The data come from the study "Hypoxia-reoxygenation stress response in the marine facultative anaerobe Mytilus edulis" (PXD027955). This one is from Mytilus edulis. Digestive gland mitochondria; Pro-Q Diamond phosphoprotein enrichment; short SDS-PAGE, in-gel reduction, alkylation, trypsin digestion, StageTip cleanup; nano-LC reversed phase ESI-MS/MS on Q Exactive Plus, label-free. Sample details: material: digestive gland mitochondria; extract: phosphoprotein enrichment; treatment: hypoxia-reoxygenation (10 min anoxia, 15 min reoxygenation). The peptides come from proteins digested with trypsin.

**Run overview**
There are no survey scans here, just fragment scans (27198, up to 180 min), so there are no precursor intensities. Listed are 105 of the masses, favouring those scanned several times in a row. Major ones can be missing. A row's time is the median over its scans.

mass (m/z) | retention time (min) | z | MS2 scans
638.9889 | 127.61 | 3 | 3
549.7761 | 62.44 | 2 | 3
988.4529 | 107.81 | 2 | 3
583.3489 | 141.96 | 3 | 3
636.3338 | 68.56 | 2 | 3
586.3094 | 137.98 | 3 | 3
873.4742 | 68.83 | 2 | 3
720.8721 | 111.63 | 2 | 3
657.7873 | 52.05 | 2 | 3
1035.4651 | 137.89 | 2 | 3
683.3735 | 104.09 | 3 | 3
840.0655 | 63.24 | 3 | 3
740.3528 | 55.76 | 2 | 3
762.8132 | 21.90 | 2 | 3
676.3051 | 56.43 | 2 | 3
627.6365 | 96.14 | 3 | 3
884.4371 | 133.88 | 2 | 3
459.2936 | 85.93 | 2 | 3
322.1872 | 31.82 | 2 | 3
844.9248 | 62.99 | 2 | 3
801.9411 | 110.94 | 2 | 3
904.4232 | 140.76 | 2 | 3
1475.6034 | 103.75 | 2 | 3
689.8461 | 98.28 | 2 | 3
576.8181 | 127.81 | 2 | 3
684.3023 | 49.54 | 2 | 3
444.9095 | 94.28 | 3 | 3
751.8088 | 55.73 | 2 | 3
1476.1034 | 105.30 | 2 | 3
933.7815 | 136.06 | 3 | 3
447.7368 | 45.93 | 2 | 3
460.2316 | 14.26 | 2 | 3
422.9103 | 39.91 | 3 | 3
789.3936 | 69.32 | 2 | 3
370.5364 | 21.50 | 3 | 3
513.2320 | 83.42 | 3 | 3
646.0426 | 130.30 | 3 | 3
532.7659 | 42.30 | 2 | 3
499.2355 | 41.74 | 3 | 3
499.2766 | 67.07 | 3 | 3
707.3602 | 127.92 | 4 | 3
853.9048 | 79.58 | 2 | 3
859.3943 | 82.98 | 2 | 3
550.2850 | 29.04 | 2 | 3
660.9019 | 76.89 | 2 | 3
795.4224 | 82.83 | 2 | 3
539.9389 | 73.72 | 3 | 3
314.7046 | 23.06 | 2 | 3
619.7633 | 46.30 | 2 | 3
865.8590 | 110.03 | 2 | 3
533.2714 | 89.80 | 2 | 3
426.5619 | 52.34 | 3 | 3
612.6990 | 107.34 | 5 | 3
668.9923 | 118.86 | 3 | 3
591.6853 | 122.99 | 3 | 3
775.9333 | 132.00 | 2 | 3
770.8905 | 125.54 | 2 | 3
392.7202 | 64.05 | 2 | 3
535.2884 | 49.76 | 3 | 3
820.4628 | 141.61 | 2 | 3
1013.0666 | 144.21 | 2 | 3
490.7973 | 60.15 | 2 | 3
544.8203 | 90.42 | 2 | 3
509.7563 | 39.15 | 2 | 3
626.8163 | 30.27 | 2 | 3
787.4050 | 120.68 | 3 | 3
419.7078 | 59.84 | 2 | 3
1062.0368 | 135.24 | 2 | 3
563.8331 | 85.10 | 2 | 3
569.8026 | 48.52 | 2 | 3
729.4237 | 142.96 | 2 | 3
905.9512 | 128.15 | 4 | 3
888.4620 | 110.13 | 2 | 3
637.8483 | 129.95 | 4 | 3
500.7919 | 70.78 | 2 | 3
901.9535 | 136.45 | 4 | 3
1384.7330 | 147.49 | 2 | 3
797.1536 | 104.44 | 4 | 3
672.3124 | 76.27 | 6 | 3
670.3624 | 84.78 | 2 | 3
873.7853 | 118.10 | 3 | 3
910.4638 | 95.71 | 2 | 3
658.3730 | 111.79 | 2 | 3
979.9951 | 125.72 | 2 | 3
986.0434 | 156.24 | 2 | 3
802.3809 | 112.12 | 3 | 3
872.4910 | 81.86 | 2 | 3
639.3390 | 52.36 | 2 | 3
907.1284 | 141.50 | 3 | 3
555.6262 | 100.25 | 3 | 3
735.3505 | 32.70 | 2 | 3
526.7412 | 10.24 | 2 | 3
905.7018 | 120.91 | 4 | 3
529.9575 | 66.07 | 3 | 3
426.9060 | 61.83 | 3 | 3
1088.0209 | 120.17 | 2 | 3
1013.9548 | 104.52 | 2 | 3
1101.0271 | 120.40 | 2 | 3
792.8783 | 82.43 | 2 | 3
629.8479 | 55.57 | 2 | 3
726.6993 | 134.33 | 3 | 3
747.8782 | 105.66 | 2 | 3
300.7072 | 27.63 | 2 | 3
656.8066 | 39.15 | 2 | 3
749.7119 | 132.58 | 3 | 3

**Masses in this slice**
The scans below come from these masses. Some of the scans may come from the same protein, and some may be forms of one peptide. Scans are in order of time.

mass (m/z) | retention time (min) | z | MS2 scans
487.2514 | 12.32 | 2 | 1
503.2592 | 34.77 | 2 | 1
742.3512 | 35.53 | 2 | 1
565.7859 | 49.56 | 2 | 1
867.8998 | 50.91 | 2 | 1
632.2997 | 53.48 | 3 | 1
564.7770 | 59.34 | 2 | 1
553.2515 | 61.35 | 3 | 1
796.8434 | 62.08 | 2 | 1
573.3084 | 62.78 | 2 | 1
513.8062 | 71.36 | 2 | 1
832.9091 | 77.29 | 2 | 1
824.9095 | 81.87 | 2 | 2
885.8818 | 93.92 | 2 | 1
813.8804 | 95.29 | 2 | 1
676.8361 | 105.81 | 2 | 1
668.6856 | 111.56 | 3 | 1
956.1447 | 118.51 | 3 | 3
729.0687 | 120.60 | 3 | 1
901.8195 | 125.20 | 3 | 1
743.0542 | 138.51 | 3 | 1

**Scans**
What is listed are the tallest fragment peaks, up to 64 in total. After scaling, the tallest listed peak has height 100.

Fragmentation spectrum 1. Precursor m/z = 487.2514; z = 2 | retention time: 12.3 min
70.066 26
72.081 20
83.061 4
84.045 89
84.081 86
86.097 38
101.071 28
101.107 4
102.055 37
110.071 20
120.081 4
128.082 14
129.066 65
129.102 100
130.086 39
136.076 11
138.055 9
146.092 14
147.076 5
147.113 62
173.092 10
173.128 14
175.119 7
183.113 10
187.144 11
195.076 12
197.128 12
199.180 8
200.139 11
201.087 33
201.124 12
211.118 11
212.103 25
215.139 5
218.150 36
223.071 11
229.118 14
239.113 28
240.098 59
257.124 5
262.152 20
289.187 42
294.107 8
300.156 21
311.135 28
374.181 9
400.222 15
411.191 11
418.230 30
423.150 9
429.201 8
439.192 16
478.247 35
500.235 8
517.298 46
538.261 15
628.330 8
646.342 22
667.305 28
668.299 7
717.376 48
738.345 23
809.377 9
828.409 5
Peak annotations: y1-18 (129.102) | immonium E-18 (84.045) | immonium K-17 (84.081) | y1 (147.113) | b2-17 (240.098) | y7 (717.376) | y5 (517.298) | y3 (289.187) | y1-17 (130.086) | immonium E (102.055) | y2 (218.150) | p-18(2+) (478.247) | internal AE (201.087) | y4 (418.230) | b6-18 (667.305) | b3-17 (311.135) | a1 (101.071) | b2-18 (239.113) | b7-18 (738.345) | y6 (646.342) | internal AEV (300.156) | immonium V (72.081) | b4-18 (439.192) | y4-18 (400.222) | b5-18 (538.261) | internal EV (229.118) | y2-17 (201.124) | y2-18 (200.139) | internal AE-28 (173.092) | b8-18 (809.377) | internal AEVE (429.201) | y6-18 (628.330) | b2 (257.124) | y8-17 (828.409) | immonium K (101.107)
Plausible peptides:
  QQAEVEAAK | 0.99

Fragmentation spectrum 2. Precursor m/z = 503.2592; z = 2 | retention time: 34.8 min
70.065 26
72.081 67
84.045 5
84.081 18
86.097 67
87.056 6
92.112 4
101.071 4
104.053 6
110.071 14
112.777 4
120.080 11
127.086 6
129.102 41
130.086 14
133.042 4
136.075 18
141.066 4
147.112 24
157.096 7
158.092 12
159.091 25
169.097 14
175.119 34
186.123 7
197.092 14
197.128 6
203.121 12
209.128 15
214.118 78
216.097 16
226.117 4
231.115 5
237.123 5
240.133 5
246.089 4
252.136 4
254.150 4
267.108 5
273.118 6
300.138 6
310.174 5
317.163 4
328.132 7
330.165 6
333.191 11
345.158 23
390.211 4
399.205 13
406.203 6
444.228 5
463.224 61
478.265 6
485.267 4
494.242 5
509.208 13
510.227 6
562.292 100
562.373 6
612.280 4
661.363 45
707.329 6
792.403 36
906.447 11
Peak annotations: y6 (562.292) | b2 (214.118) | immonium V (72.081) | y5 (463.224) | y7 (661.363) | internal VG-28 (129.102) | y8 (792.403) | y1 (175.119) | b3 (345.158) | b2-17 (197.092) | internal MV-28 (203.121) | y1-17 (158.092) | y9 (906.447) | a2 (186.123) | internal VG (157.096) | b3-17 (328.132) | immonium M (104.053) | y4 (406.203) | immonium N (87.056) | internal MV (231.115) | b4 (444.228) | a3 (317.163) | internal NM (246.089)
Plausible peptides:
  VNMVVGGSSR | 0.99

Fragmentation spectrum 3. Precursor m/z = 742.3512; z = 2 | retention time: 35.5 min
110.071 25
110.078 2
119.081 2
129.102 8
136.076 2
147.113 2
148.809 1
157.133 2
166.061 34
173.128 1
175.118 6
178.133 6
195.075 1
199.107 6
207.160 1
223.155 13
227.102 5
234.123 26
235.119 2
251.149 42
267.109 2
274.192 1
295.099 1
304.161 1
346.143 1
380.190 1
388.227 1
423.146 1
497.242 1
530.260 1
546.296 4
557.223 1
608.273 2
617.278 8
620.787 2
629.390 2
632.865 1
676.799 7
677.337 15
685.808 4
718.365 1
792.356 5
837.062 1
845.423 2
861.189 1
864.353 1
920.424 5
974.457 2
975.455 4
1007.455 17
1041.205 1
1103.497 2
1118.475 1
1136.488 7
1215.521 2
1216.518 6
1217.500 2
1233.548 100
Peak annotations: y11 (1233.548) | b2 (251.149) | immonium H (110.071) | y9 (1007.455) | y6 (677.337) | a2 (223.155) | y11(2+) (617.278) | y12-18(2+) (676.799) | y10 (1136.488) | y1 (175.118) | y11-17 (1216.518) | internal PE-28 (199.107) | y8 (920.424) | y7 (792.356) | internal PE (227.102) | y5 (546.296) | y12(2+) (685.808) | internal HP (235.119) | y11-18 (1215.521) | y11-18(2+) (608.273) | y10-18 (1118.475) | y3 (388.227)
Plausible peptides:
  IHPESQDMSANVR | 0.99

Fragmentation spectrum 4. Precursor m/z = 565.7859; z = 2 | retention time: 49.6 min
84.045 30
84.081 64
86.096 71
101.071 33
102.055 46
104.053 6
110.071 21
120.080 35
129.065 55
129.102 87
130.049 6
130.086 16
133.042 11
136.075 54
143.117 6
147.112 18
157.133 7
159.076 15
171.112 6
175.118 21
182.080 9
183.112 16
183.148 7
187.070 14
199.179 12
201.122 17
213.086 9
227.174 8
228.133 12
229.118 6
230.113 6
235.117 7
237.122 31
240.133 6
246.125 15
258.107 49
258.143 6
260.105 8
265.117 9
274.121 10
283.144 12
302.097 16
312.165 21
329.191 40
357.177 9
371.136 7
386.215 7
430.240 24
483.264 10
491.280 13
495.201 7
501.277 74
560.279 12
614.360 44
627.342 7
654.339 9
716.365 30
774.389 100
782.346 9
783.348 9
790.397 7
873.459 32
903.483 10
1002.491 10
Peak annotations: y7 (774.389) | y5 (501.277) | immonium L/I (86.096) | b2 (129.065) | b3 (258.107) | immonium E (102.055) | y6 (614.360) | y3 (329.191) | a2 (101.071) | y8 (873.459) | immonium E-18 (84.045) | y4 (430.240) | y3-17 (312.165) | y1 (175.118) | internal EV-28 (201.122) | internal C(cam)I-28 (246.125) | immonium C(cam) (133.042) | y9 (1002.491) | internal C(cam)I (274.121) | y5-18 (483.264) | b4 (357.177) | internal VC(cam) (260.105) | a3 (230.113) | internal EV (229.118)
Plausible peptides:
  GAEVC(cam)IATPGR | 0.99

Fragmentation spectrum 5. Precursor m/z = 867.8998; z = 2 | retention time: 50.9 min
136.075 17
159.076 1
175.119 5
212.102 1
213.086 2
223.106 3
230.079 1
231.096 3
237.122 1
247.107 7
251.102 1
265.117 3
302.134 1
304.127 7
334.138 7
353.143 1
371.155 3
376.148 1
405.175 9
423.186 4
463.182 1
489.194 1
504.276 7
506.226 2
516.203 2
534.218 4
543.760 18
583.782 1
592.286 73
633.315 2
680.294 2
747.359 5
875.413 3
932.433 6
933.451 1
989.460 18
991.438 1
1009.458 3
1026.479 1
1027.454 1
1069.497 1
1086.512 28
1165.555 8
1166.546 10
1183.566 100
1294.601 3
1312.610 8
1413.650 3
Peak annotations: y11 (1183.566) | y11(2+) (592.286) | y10 (1086.512) | y10(2+) (543.760) | y9 (989.460) | immonium Y (136.075) | y11-17 (1166.546) | b4-18 (405.175) | y11-18 (1165.555) | y12 (1312.610) | internal YT-18 (247.107) | y4 (504.276) | b3-18 (304.127) | y8 (932.433) | y6 (747.359) | y1 (175.119) | b4 (423.186) | b5-18 (534.218) | y13 (1413.650) | internal SY-28 (223.106) | y12-18 (1294.601) | internal TE (231.096) | internal YT (265.117) | y7 (875.413) | y5 (633.315) | internal TE-18 (213.086) | b2 (159.076) | internal PGG (212.102) | internal YT-28 (237.122) | internal SY (251.102)
Plausible peptides:
  ASYTEPPGGQNESLER | 0.99

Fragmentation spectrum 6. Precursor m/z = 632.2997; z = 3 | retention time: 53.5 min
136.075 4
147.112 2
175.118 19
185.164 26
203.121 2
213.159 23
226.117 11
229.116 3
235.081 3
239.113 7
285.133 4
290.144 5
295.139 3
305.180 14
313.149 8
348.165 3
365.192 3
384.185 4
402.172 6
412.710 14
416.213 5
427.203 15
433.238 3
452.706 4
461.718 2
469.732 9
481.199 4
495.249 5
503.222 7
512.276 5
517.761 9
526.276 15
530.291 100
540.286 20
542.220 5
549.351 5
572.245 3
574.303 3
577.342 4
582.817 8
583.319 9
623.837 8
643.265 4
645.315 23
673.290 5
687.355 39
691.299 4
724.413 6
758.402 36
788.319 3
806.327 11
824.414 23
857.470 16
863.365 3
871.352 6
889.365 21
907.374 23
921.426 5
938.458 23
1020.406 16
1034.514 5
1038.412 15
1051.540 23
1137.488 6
Peak annotations: y5 (530.291) | y7 (758.402) | y6 (645.315) | b8 (907.374) | b8-18 (889.365) | y8 (857.470) | b9-18 (1020.406) | b9 (1038.412) | y3 (305.180) | b7 (806.327) | internal PQ (226.117) | internal PQS (313.149) | b4 (503.222) | internal TH (239.113) | b3 (402.172) | b10 (1137.488) | y5-18 (512.276) | b6-18 (673.290) | y4-17 (416.213) | immonium Y (136.075) | internal PQSA (384.185) | b6 (691.299) | b7-18 (788.319) | internal PQS-18 (295.139) | b5-18 (572.245) | y4 (433.238) | internal ID (229.116) | y1 (147.112)
Plausible peptides:
  YTHTSTDTMVIDPQSAK | 0.99
Probable co-eluting peptide: VLLNHFIHDR [z=2] - y1 (175.118) | b2 (213.159) | y2 (290.144) | y3 (427.203) | y4 (540.286) | b5 (577.342) | y5 (687.355) | b6 (724.413) | y6 (824.414) | y7 (938.458) | y8 (1051.540)

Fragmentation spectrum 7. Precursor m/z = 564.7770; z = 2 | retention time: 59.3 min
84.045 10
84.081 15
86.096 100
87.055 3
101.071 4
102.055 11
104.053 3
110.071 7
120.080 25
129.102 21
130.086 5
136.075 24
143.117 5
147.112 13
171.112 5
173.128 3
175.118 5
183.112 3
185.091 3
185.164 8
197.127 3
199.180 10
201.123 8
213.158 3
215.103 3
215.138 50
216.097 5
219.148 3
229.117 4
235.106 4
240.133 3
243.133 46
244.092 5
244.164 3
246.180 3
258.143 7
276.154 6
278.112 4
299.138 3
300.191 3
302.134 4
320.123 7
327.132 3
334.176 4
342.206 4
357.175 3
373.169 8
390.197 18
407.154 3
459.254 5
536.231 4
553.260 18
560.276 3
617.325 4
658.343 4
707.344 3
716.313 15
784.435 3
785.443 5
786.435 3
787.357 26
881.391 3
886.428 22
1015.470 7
Peak annotations: immonium L/I (86.096) | a2 (215.138) | b2 (243.133) | y6 (787.357) | immonium Y (136.075) | y7 (886.428) | y1-18 (129.102) | y4 (553.260) | y3 (390.197) | immonium K-17 (84.081) | y1 (147.112) | immonium E (102.055) | immonium E-18 (84.045) | y3-17 (373.169) | internal EV-28 (201.123) | y2-18 (258.143) | y8 (1015.470) | y2 (276.154) | y1-17 (130.086) | internal VA (171.112) | internal NE (244.092) | internal VA-28 (143.117) | internal NE-28 (216.097) | internal VAY (334.176) | internal AY (235.106) | internal YN (278.112) | y4-17 (536.231) | internal EV (229.117) | internal YY-28 (299.138) | internal YNE (407.154) | immonium N (87.055) | internal YY (327.132)
Plausible peptides:
  LEVAYYNEK | 0.90

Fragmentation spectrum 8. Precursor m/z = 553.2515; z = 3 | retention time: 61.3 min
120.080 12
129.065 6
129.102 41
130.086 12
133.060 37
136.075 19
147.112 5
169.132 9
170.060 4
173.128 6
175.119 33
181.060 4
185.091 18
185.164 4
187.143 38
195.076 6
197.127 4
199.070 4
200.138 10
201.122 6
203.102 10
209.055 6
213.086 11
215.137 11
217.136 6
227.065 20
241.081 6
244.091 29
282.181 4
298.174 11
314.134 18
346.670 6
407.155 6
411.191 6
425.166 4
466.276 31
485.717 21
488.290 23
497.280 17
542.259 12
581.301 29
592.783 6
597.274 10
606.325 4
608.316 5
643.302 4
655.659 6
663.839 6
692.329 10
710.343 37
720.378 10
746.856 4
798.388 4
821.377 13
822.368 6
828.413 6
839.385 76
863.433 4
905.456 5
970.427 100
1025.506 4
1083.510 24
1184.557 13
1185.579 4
Peak annotations: y7 (970.427) | y6 (839.385) | internal TL-28 (187.143) | y5 (710.343) | y1 (175.119) | y3 (466.276) | b2 (244.091) | y4 (581.301) | y8 (1083.510) | y7(2+) (485.717) | b2-17 (227.065) | immonium Y (136.075) | internal TT-18 (185.091) | y6-18 (821.377) | y9 (1184.557) | y8(2+) (542.259) | internal TL (215.137) | y5-18 (692.329) | internal TT (203.102) | y9(2+) (592.783) | y5-18(2+) (346.670) | y6-18(2+) (411.191) | y10(2+) (643.302) | internal TL-18 (197.127)
Plausible peptides:
  DQETTLMEEDYKR | 0.99

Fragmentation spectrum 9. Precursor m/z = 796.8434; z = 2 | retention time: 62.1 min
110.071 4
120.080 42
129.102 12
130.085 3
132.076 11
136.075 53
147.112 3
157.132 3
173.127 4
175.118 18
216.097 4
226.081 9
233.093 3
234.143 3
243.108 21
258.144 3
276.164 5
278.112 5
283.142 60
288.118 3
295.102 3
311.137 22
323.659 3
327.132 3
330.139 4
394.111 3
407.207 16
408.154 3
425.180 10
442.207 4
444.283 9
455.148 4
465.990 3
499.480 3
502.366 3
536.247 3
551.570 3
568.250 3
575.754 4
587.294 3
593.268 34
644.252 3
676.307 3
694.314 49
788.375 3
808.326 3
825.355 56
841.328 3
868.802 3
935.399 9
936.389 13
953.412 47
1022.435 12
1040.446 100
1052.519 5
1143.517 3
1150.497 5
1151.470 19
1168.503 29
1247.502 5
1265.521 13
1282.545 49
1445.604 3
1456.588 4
Peak annotations: y9 (1040.446) | a2 (283.142) | y7 (825.355) | immonium Y (136.075) | y11 (1282.545) | y6 (694.314) | y8 (953.412) | immonium F (120.080) | y5 (593.268) | y10 (1168.503) | b2 (311.137) | internal NQ (243.108) | y10-17 (1151.470) | y1 (175.118) | y3 (407.207) | y11-17 (1265.521) | y8-17 (936.389) | y9-18 (1022.435) | b3 (425.180) | y8-18 (935.399) | y10-18 (1150.497) | internal YN (278.112) | y2 (276.164) | internal QS (216.097) | internal NQS (330.139) | y10-18(2+) (575.754) | internal MT (233.093) | y7-17 (808.326) | y12 (1445.604) | y6-18 (676.307) | y4 (536.247) | internal TGE (288.118) | b3-17 (408.154)
Plausible peptides:
  FYNQSQMTGEMTR | 0.99

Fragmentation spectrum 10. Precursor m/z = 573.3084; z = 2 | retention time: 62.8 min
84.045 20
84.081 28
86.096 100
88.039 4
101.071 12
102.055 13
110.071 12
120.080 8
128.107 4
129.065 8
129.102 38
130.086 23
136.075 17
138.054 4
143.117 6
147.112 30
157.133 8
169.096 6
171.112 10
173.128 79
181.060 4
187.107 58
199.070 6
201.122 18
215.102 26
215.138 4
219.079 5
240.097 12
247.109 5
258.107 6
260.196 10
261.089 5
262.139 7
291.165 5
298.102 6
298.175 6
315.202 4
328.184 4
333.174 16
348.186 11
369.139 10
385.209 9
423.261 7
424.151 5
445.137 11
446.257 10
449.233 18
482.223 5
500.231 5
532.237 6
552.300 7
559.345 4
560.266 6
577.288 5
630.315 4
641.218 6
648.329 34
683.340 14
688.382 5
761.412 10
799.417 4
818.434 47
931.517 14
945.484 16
Peak annotations: immonium L/I (86.096) | a2 (187.107) | y9 (818.434) | y1-18 (129.102) | y7 (648.329) | y1 (147.112) | immonium K-17 (84.081) | b2 (215.102) | y1-17 (130.086) | immonium Q-17 (84.045) | y5 (449.233) | y10 (931.517) | immonium Q (101.071) | y4 (348.186) | y8 (761.412) | internal IG (171.112) | b4 (385.209) | y6-17 (560.266) | internal IG-28 (143.117) | y3 (291.165) | y6 (577.288) | y7-18 (630.315) | a1 (88.039) | b3 (328.184)
Plausible peptides:
  DVIGIAQTGSGK | 0.99

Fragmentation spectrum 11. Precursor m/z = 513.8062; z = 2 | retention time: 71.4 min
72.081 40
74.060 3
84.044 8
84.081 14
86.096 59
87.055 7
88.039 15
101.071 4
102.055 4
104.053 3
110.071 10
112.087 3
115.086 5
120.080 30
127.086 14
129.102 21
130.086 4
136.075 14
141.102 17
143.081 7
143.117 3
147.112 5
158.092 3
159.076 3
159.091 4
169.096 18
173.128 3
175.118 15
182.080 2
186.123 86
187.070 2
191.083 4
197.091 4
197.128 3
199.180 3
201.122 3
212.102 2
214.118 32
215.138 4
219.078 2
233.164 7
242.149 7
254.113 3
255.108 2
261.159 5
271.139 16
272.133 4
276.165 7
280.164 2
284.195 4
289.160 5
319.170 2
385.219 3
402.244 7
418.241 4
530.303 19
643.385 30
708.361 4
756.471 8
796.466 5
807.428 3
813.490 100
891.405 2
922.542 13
Peak annotations: y7 (813.490) | a2 (186.123) | immonium L/I (86.096) | immonium V (72.081) | b2 (214.118) | y5 (643.385) | y4 (530.303) | b3 (271.139) | y1 (175.118) | y6 (756.471) | immonium Q-17 (84.044) | y3 (402.244) | internal IQ (242.149) | a1 (87.055) | y2 (289.160) | y7-17 (796.466) | b2-17 (197.091) | immonium Q (101.071) | y2-17 (272.133) | internal GLI (284.195) | y1-17 (158.092) | b3-17 (254.113) | y3-17 (385.219) | immonium R-17 (112.087)
Plausible peptides:
  NVGLIQLNR | 0.99

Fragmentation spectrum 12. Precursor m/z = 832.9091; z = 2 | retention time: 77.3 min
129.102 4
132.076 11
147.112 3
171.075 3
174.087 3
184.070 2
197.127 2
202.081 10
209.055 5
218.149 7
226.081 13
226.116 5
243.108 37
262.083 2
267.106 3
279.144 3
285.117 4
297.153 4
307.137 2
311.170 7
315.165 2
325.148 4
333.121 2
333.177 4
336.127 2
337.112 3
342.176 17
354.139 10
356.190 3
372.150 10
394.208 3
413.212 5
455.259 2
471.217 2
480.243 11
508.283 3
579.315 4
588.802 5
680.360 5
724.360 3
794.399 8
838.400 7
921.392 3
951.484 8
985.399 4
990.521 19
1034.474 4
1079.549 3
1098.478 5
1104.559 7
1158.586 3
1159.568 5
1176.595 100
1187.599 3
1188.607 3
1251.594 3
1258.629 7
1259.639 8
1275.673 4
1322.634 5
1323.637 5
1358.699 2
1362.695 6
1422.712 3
Peak annotations: y10 (1176.595) | b4-18 (372.150) | b2 (202.081) | y11-17 M+1 (1259.639) | y8 (951.484) | y7 (838.400) | y11-17 (1258.629) | y12 (1362.695) | y10(2+) (588.802) | internal PQ (226.116) | y10-17 (1159.568) | y11 (1275.673) | b3-18 (285.117) | internal LNS-18 (297.153) | a2 (174.087) | y10-18 (1158.586) | y4 (508.283) | internal QLN (356.190) | y9 (1079.549) | y6 (724.360) | b5-18 (471.217) | b2-18 (184.070) | internal LNS (315.165) | internal VP (197.127)
Plausible peptides:
  NSTSVPQLNSEFVSR | 0.90
Probable co-eluting peptide: NQVAM(ox)NPVNTVFDAK [z=2] - y1 (147.112) | y2 (218.149) | b2 (243.108) | y3 (333.177) | b3 (342.176) | b4 (413.212) | y4 (480.243) | y5 (579.315) | y6 (680.360) | y7 (794.399) | y9 (990.521) | y10 (1104.559) | y11 (1251.594) | y12 (1322.634)

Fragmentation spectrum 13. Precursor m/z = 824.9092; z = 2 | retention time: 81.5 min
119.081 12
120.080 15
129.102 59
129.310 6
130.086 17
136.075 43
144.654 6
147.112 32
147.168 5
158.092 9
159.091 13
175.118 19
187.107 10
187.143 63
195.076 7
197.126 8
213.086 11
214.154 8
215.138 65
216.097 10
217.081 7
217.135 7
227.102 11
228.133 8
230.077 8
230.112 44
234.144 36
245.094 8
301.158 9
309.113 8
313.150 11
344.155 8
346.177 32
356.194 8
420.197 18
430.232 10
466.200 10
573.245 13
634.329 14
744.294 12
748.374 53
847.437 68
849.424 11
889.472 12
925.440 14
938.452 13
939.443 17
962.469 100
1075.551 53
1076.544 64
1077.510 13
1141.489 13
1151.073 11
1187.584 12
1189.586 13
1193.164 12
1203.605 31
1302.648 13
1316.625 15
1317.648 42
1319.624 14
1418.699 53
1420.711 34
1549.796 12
Peak annotations: y8 (962.469) | y7 (847.437) | y9 (1075.551) | y6 (748.374) | b2 (230.112) | internal TIM (346.177) | y10 (1203.605) | y1 (175.118) | y3 (420.197) | y5 (634.329) | b3-18 (313.150) | b2-17 (213.086) | y1-17 (158.092)
Plausible peptides:
  TQTDQLDVNTIMNR | 0.90

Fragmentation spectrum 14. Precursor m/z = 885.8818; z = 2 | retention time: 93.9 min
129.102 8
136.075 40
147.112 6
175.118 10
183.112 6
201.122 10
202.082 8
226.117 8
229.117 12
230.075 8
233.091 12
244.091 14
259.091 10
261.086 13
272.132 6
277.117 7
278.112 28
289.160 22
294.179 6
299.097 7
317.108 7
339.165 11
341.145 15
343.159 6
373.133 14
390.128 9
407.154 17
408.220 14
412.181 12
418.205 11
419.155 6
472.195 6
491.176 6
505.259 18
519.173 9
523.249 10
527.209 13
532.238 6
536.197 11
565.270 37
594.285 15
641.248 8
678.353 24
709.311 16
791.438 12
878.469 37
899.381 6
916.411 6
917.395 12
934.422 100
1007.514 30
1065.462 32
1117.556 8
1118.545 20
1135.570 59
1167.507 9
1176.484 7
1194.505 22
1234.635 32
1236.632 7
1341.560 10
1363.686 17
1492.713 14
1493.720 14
Peak annotations: y8 (934.422) | y9 (1065.462) | y10 (1194.505) | y6 (709.311) | y5 (594.285) | internal PQD (341.145) | y3 (408.220) | internal PQDAD (527.209) | b2 (229.117) | b4-18 (412.181) | y8-17 (917.395) | y4 (523.249) | y11 (1341.560) | a2 (201.122) | internal PQDADN (641.248) | y1-18 (129.102) | y10-18 (1176.484) | internal DNS-18 (299.097) | internal DNS (317.108) | y8-18 (916.411) | y1 (147.112) | y2 (294.179) | b3 (343.159)
Plausible peptides:
  LDNSFEMPQDADNFK | 0.99
Probable co-eluting peptide: YNEEVQESLIFENR [z=2] - y1 (175.118) | b2 (278.112) | y2 (289.160) | b3 (407.154) | y3 (418.205) | b4 (536.197) | y4 (565.270) | y5 (678.353) | y6 (791.438) | y7 (878.469) | y8 (1007.514) | y9 (1135.570) | y10 (1234.635) | y12 (1492.713)

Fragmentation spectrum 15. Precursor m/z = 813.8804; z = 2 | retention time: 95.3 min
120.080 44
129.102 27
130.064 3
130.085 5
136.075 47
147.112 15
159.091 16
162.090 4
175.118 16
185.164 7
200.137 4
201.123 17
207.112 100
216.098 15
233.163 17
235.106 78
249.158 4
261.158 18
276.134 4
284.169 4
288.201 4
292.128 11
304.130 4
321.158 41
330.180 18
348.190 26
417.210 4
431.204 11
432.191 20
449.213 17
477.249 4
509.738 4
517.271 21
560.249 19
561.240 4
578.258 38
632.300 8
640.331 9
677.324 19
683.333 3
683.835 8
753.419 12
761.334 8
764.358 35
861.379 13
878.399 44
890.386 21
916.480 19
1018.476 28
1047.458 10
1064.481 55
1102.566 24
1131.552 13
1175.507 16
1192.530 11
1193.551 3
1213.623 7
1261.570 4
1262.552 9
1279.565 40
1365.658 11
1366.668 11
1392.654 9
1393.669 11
Peak annotations: a2 (207.112) | b2 (235.106) | y8 (1064.481) | immonium F (120.080) | y7 (878.399) | y2 (321.158) | y10 (1279.565) | y4 (578.258) | y6 (764.358) | y1-18 (129.102) | b3 (348.190) | y3-17 (432.191) | y5 (677.324) | y4-18 (560.249) | internal FL (261.158) | b3-18 (330.180) | internal FL-28 (233.163) | y3 (449.213) | internal LS (201.123) | y9-17 (1175.507) | immonium W (159.091) | internal SQ (216.098) | y1 (147.112) | y7-17 (861.379) | y11 M+1 (1393.669) | y9 (1192.530) | y3-18 (431.204) | y8-17 (1047.458) | y10-17 (1262.552) | y11 (1392.654) | y1-17 (130.085) | y2-17 (304.130) | b4-18 (417.210)
Plausible peptides:
  SFLSQWNSVEQC(pam)K | 0.90

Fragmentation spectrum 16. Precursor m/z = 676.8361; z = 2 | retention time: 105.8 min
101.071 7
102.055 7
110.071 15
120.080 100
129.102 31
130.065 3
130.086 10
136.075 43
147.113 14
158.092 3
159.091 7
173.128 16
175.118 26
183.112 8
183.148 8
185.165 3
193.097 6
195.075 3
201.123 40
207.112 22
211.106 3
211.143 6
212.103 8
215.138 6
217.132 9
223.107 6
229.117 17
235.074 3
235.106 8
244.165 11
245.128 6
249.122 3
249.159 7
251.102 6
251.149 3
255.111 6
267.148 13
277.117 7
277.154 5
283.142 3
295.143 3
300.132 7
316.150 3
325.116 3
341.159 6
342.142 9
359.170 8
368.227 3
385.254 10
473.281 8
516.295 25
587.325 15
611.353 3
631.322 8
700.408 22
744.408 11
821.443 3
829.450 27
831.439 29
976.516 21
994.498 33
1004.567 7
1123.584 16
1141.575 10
Peak annotations: none made
Plausible peptides: no peptide assigned
Several fragments fit a peptide of similar m/z: EVFFELNGQLR [z=2] - y1 (175.118) | b2 (229.117) | y4 (473.281) | y5 (587.325) | y6 (700.408) | y7 (829.450) | y8 (976.516) | y9 (1123.584)

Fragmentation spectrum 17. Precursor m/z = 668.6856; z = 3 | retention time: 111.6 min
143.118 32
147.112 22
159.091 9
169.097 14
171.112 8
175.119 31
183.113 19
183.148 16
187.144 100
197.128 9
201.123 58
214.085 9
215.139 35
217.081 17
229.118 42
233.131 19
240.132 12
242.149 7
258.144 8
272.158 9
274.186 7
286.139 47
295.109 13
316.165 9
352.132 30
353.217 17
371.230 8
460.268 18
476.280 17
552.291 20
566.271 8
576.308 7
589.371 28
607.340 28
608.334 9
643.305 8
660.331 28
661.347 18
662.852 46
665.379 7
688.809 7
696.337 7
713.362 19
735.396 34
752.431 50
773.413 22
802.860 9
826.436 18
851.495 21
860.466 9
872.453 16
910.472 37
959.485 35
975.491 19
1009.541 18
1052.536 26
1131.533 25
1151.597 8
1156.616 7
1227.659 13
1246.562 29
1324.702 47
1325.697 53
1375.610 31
Peak annotations: a2 (187.144) | b12-18 (1325.697) | y11 (1324.702) | y11(2+) (662.852) | y7 (910.472) | b2 (215.139) | internal GFM(ox) (352.132) | y5 (660.331) | y1 (147.112) | y6 (773.413) | internal PAFVH (552.291) | y8 (1009.541) | y10 (1227.659) | b2-18 (197.128) | internal PAF (316.165) | b3 (272.158) | b5 (566.271) | y2-18 (258.144) | y5-17 (643.305) | y9 (1156.616) | internal PAFVHI (665.379)
Plausible peptides:
  TLGFM(ox)LPAFVHIQQQEK at M+1 | 0.99

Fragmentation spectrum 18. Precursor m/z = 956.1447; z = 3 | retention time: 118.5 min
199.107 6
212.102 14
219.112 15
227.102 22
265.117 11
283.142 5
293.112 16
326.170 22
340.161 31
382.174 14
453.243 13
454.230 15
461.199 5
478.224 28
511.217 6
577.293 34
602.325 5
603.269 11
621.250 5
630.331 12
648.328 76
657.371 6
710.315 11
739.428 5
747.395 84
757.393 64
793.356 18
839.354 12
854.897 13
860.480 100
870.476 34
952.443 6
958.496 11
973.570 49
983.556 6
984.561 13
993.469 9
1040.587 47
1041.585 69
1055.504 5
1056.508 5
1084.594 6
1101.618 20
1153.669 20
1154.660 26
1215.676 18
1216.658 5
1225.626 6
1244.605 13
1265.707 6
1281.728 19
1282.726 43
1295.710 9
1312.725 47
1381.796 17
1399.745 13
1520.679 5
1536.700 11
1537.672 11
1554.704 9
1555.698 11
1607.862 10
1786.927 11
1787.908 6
Peak annotations: none made
Plausible peptides: no confident match

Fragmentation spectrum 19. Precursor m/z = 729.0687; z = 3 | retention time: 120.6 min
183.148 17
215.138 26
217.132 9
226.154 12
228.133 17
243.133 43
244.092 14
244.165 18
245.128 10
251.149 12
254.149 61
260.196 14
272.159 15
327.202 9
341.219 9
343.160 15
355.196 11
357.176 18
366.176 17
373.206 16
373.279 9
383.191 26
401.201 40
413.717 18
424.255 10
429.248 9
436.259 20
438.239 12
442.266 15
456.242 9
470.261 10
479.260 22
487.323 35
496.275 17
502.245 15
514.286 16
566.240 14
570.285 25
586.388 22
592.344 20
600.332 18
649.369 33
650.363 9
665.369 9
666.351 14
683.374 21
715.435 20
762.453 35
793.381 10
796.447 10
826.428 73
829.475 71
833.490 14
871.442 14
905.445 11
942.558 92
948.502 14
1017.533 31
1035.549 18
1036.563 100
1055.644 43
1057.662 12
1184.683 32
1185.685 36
Peak annotations: y10 (1036.563) | y8 (826.428) | b7 (762.453) | b6 (649.369) | b10-18 (1017.533) | b4 (479.260) | b5 (592.344) | internal GLAD (357.176) | y6 (600.332) | y8(2+) (413.717) | b10 (1035.549) | y2 (244.165) | b3 (366.176) | y5-17 (496.275) | b8 (833.490) | b9 (948.502) | y2-18 (226.154) | b2 (251.149) | y9(2+) (470.261)
Plausible peptides:
  LHDLIGLADSIPLPESTPAPK at M+1 | 0.99

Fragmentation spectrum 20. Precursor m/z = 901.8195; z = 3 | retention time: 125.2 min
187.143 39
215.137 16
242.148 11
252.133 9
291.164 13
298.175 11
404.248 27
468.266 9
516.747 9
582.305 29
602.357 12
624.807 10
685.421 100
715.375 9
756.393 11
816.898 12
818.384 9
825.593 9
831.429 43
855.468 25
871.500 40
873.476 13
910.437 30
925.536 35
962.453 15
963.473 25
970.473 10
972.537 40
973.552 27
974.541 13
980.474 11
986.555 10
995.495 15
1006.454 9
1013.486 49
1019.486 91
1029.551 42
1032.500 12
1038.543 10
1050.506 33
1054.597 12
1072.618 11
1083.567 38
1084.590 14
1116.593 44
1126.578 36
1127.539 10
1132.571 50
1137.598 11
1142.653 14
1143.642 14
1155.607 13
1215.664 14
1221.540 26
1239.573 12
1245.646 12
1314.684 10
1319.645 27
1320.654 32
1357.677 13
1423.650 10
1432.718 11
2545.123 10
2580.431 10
Peak annotations: y7 (685.421) | y20-17(2+) (1029.551) | y8 (871.500) | y9 (972.537) | b9 (1050.506) | b12 M+1 (1320.654) | b12 (1319.645) | y4 (404.248) | b8 (963.473) | y11 (1142.653) | y3 (291.164) | y10-17 (1054.597) | b9-18 (1032.500) | b13 (1432.718) | b11(2+) (624.807) | b9-18(2+) (516.747)
Plausible peptides:
  KLQEESFTSPTAIQAVTWPLALSGK at M+1 | 0.95

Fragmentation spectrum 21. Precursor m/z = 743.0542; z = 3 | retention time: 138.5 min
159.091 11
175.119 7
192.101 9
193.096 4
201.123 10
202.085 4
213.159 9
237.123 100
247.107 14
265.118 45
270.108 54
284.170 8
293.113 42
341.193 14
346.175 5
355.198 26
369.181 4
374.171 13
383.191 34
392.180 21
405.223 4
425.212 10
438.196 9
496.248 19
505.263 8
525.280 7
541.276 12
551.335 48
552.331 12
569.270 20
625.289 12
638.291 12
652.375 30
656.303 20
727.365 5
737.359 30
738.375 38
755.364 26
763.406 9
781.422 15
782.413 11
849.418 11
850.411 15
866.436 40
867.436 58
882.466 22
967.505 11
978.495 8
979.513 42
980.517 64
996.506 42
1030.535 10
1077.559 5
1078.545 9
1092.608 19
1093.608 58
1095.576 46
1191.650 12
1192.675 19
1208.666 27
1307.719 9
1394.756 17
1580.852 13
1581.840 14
Peak annotations: a2 (237.123) | internal PGD (270.108) | y5 (551.335) | y10 (1095.576) | b2 (265.118) | y9 (996.506) | internal PGDI (383.191) | y6 (652.375) | y11 (1208.666) | y8 (882.466) | internal PGDIW (569.270) | internal PGDIWS (656.303) | y13 (1394.756) | y7 (781.422) | y3 (341.193) | b2-18 (247.107) | y14 (1580.852) | y11-17 (1191.650) | y14-17(2+) (782.413) | immonium W (159.091) | y10-17 (1078.545) | y12 (1307.719) | y7-18 (763.406) | y9-18 (978.495) | y2 (284.170) | y10-18 (1077.559) | internal PIGH (405.223)
Plausible peptides:
  TYPGDIWSVIVNTETPIGHK | 0.99

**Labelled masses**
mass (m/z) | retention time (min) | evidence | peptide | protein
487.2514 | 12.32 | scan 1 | QQAEVEAAK | VPS13A_C (A0A8S3SSJ1)
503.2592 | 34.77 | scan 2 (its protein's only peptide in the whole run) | VNMVVGGSSR | Ragulator complex protein LAMTOR1 (A0A8S3VI00) (rests on one peptide)
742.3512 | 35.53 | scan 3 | IHPESQDMSANVR | VPS13A_C (A0A8S3SSJ1)
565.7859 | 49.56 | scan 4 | GAEVC(cam)IATPGR | RNA helicase (A0A8S3SL76)
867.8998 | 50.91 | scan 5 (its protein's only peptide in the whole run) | ASYTEPPGGQNESLER | EPS8 (A0A8S3PRT9) (rests on one peptide)
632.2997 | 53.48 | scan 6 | YTHTSTDTMVIDPQSAK | Copper transport protein (A0A8S3RHI6)
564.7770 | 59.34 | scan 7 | LEVAYYNEK | VPS13A_C (A0A8S3SSJ1)
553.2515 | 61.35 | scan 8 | DQETTLMEEDYKR | VPS13A_C (A0A8S3SSJ1)
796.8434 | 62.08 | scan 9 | FYNQSQMTGEMTR | VPS13A_C (A0A8S3SSJ1)
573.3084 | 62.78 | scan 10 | DVIGIAQTGSGK | RNA helicase (A0A8S3SL76)
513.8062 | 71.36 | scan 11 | NVGLIQLNR | Enoyl-CoA hydratase, mitochondrial (A0A8S3PU57)
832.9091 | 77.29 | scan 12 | NSTSVPQLNSEFVSR | Uncharacterized protein (A0A8S3QHA3)
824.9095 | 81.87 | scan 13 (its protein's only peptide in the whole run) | TQTDQLDVNTIMNR | Wiskott-Aldrich syndrome protein family member (A0A8S3V8B5) (rests on one peptide)
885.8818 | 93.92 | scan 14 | LDNSFEMPQDADNFK | VPS13A_C (A0A8S3SSJ1)
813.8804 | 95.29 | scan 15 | SFLSQWNSVEQC(pam)K | Enoyl-CoA hydratase, mitochondrial (A0A8S3PU57)
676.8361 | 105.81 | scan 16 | unassigned | -
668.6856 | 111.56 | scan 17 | TLGFM(ox)LPAFVHIQQQEK at M+1 | RNA helicase (A0A8S3SL76)
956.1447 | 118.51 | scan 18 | unassigned | -
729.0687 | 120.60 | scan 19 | LHDLIGLADSIPLPESTPAPK at M+1 | VPS13A_C (A0A8S3SSJ1)
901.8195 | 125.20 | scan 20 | KLQEESFTSPTAIQAVTWPLALSGK at M+1 | RNA helicase (A0A8S3SL76)
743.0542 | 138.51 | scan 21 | TYPGDIWSVIVNTETPIGHK | VPS13A_C (A0A8S3SSJ1)

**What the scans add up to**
- Scans 1, 3, 7, 8, 9, 14, 19 and 21: 8 peptides of VPS13A_C (MEDL_35130, A0A8S3SSJ1). These scans cover residues 3-11, 223-243, 965-977, 1153-1161, 1276-1290, 1355-1374, 2084-2096 and 2180-2192 of its 2539 residues.
- Scans 4, 10, 17 and 20: 4 peptides of RNA helicase (MEDL_34609, A0A8S3SL76). These scans cover residues 274-327 and 383-393 of its 692 residues.
- Scans 11 and 15: 2 peptides of Enoyl-CoA hydratase, mitochondrial (MEDL_1856, A0A8S3PU57). These scans cover residues 20-28 and 89-101 of its 264 residues.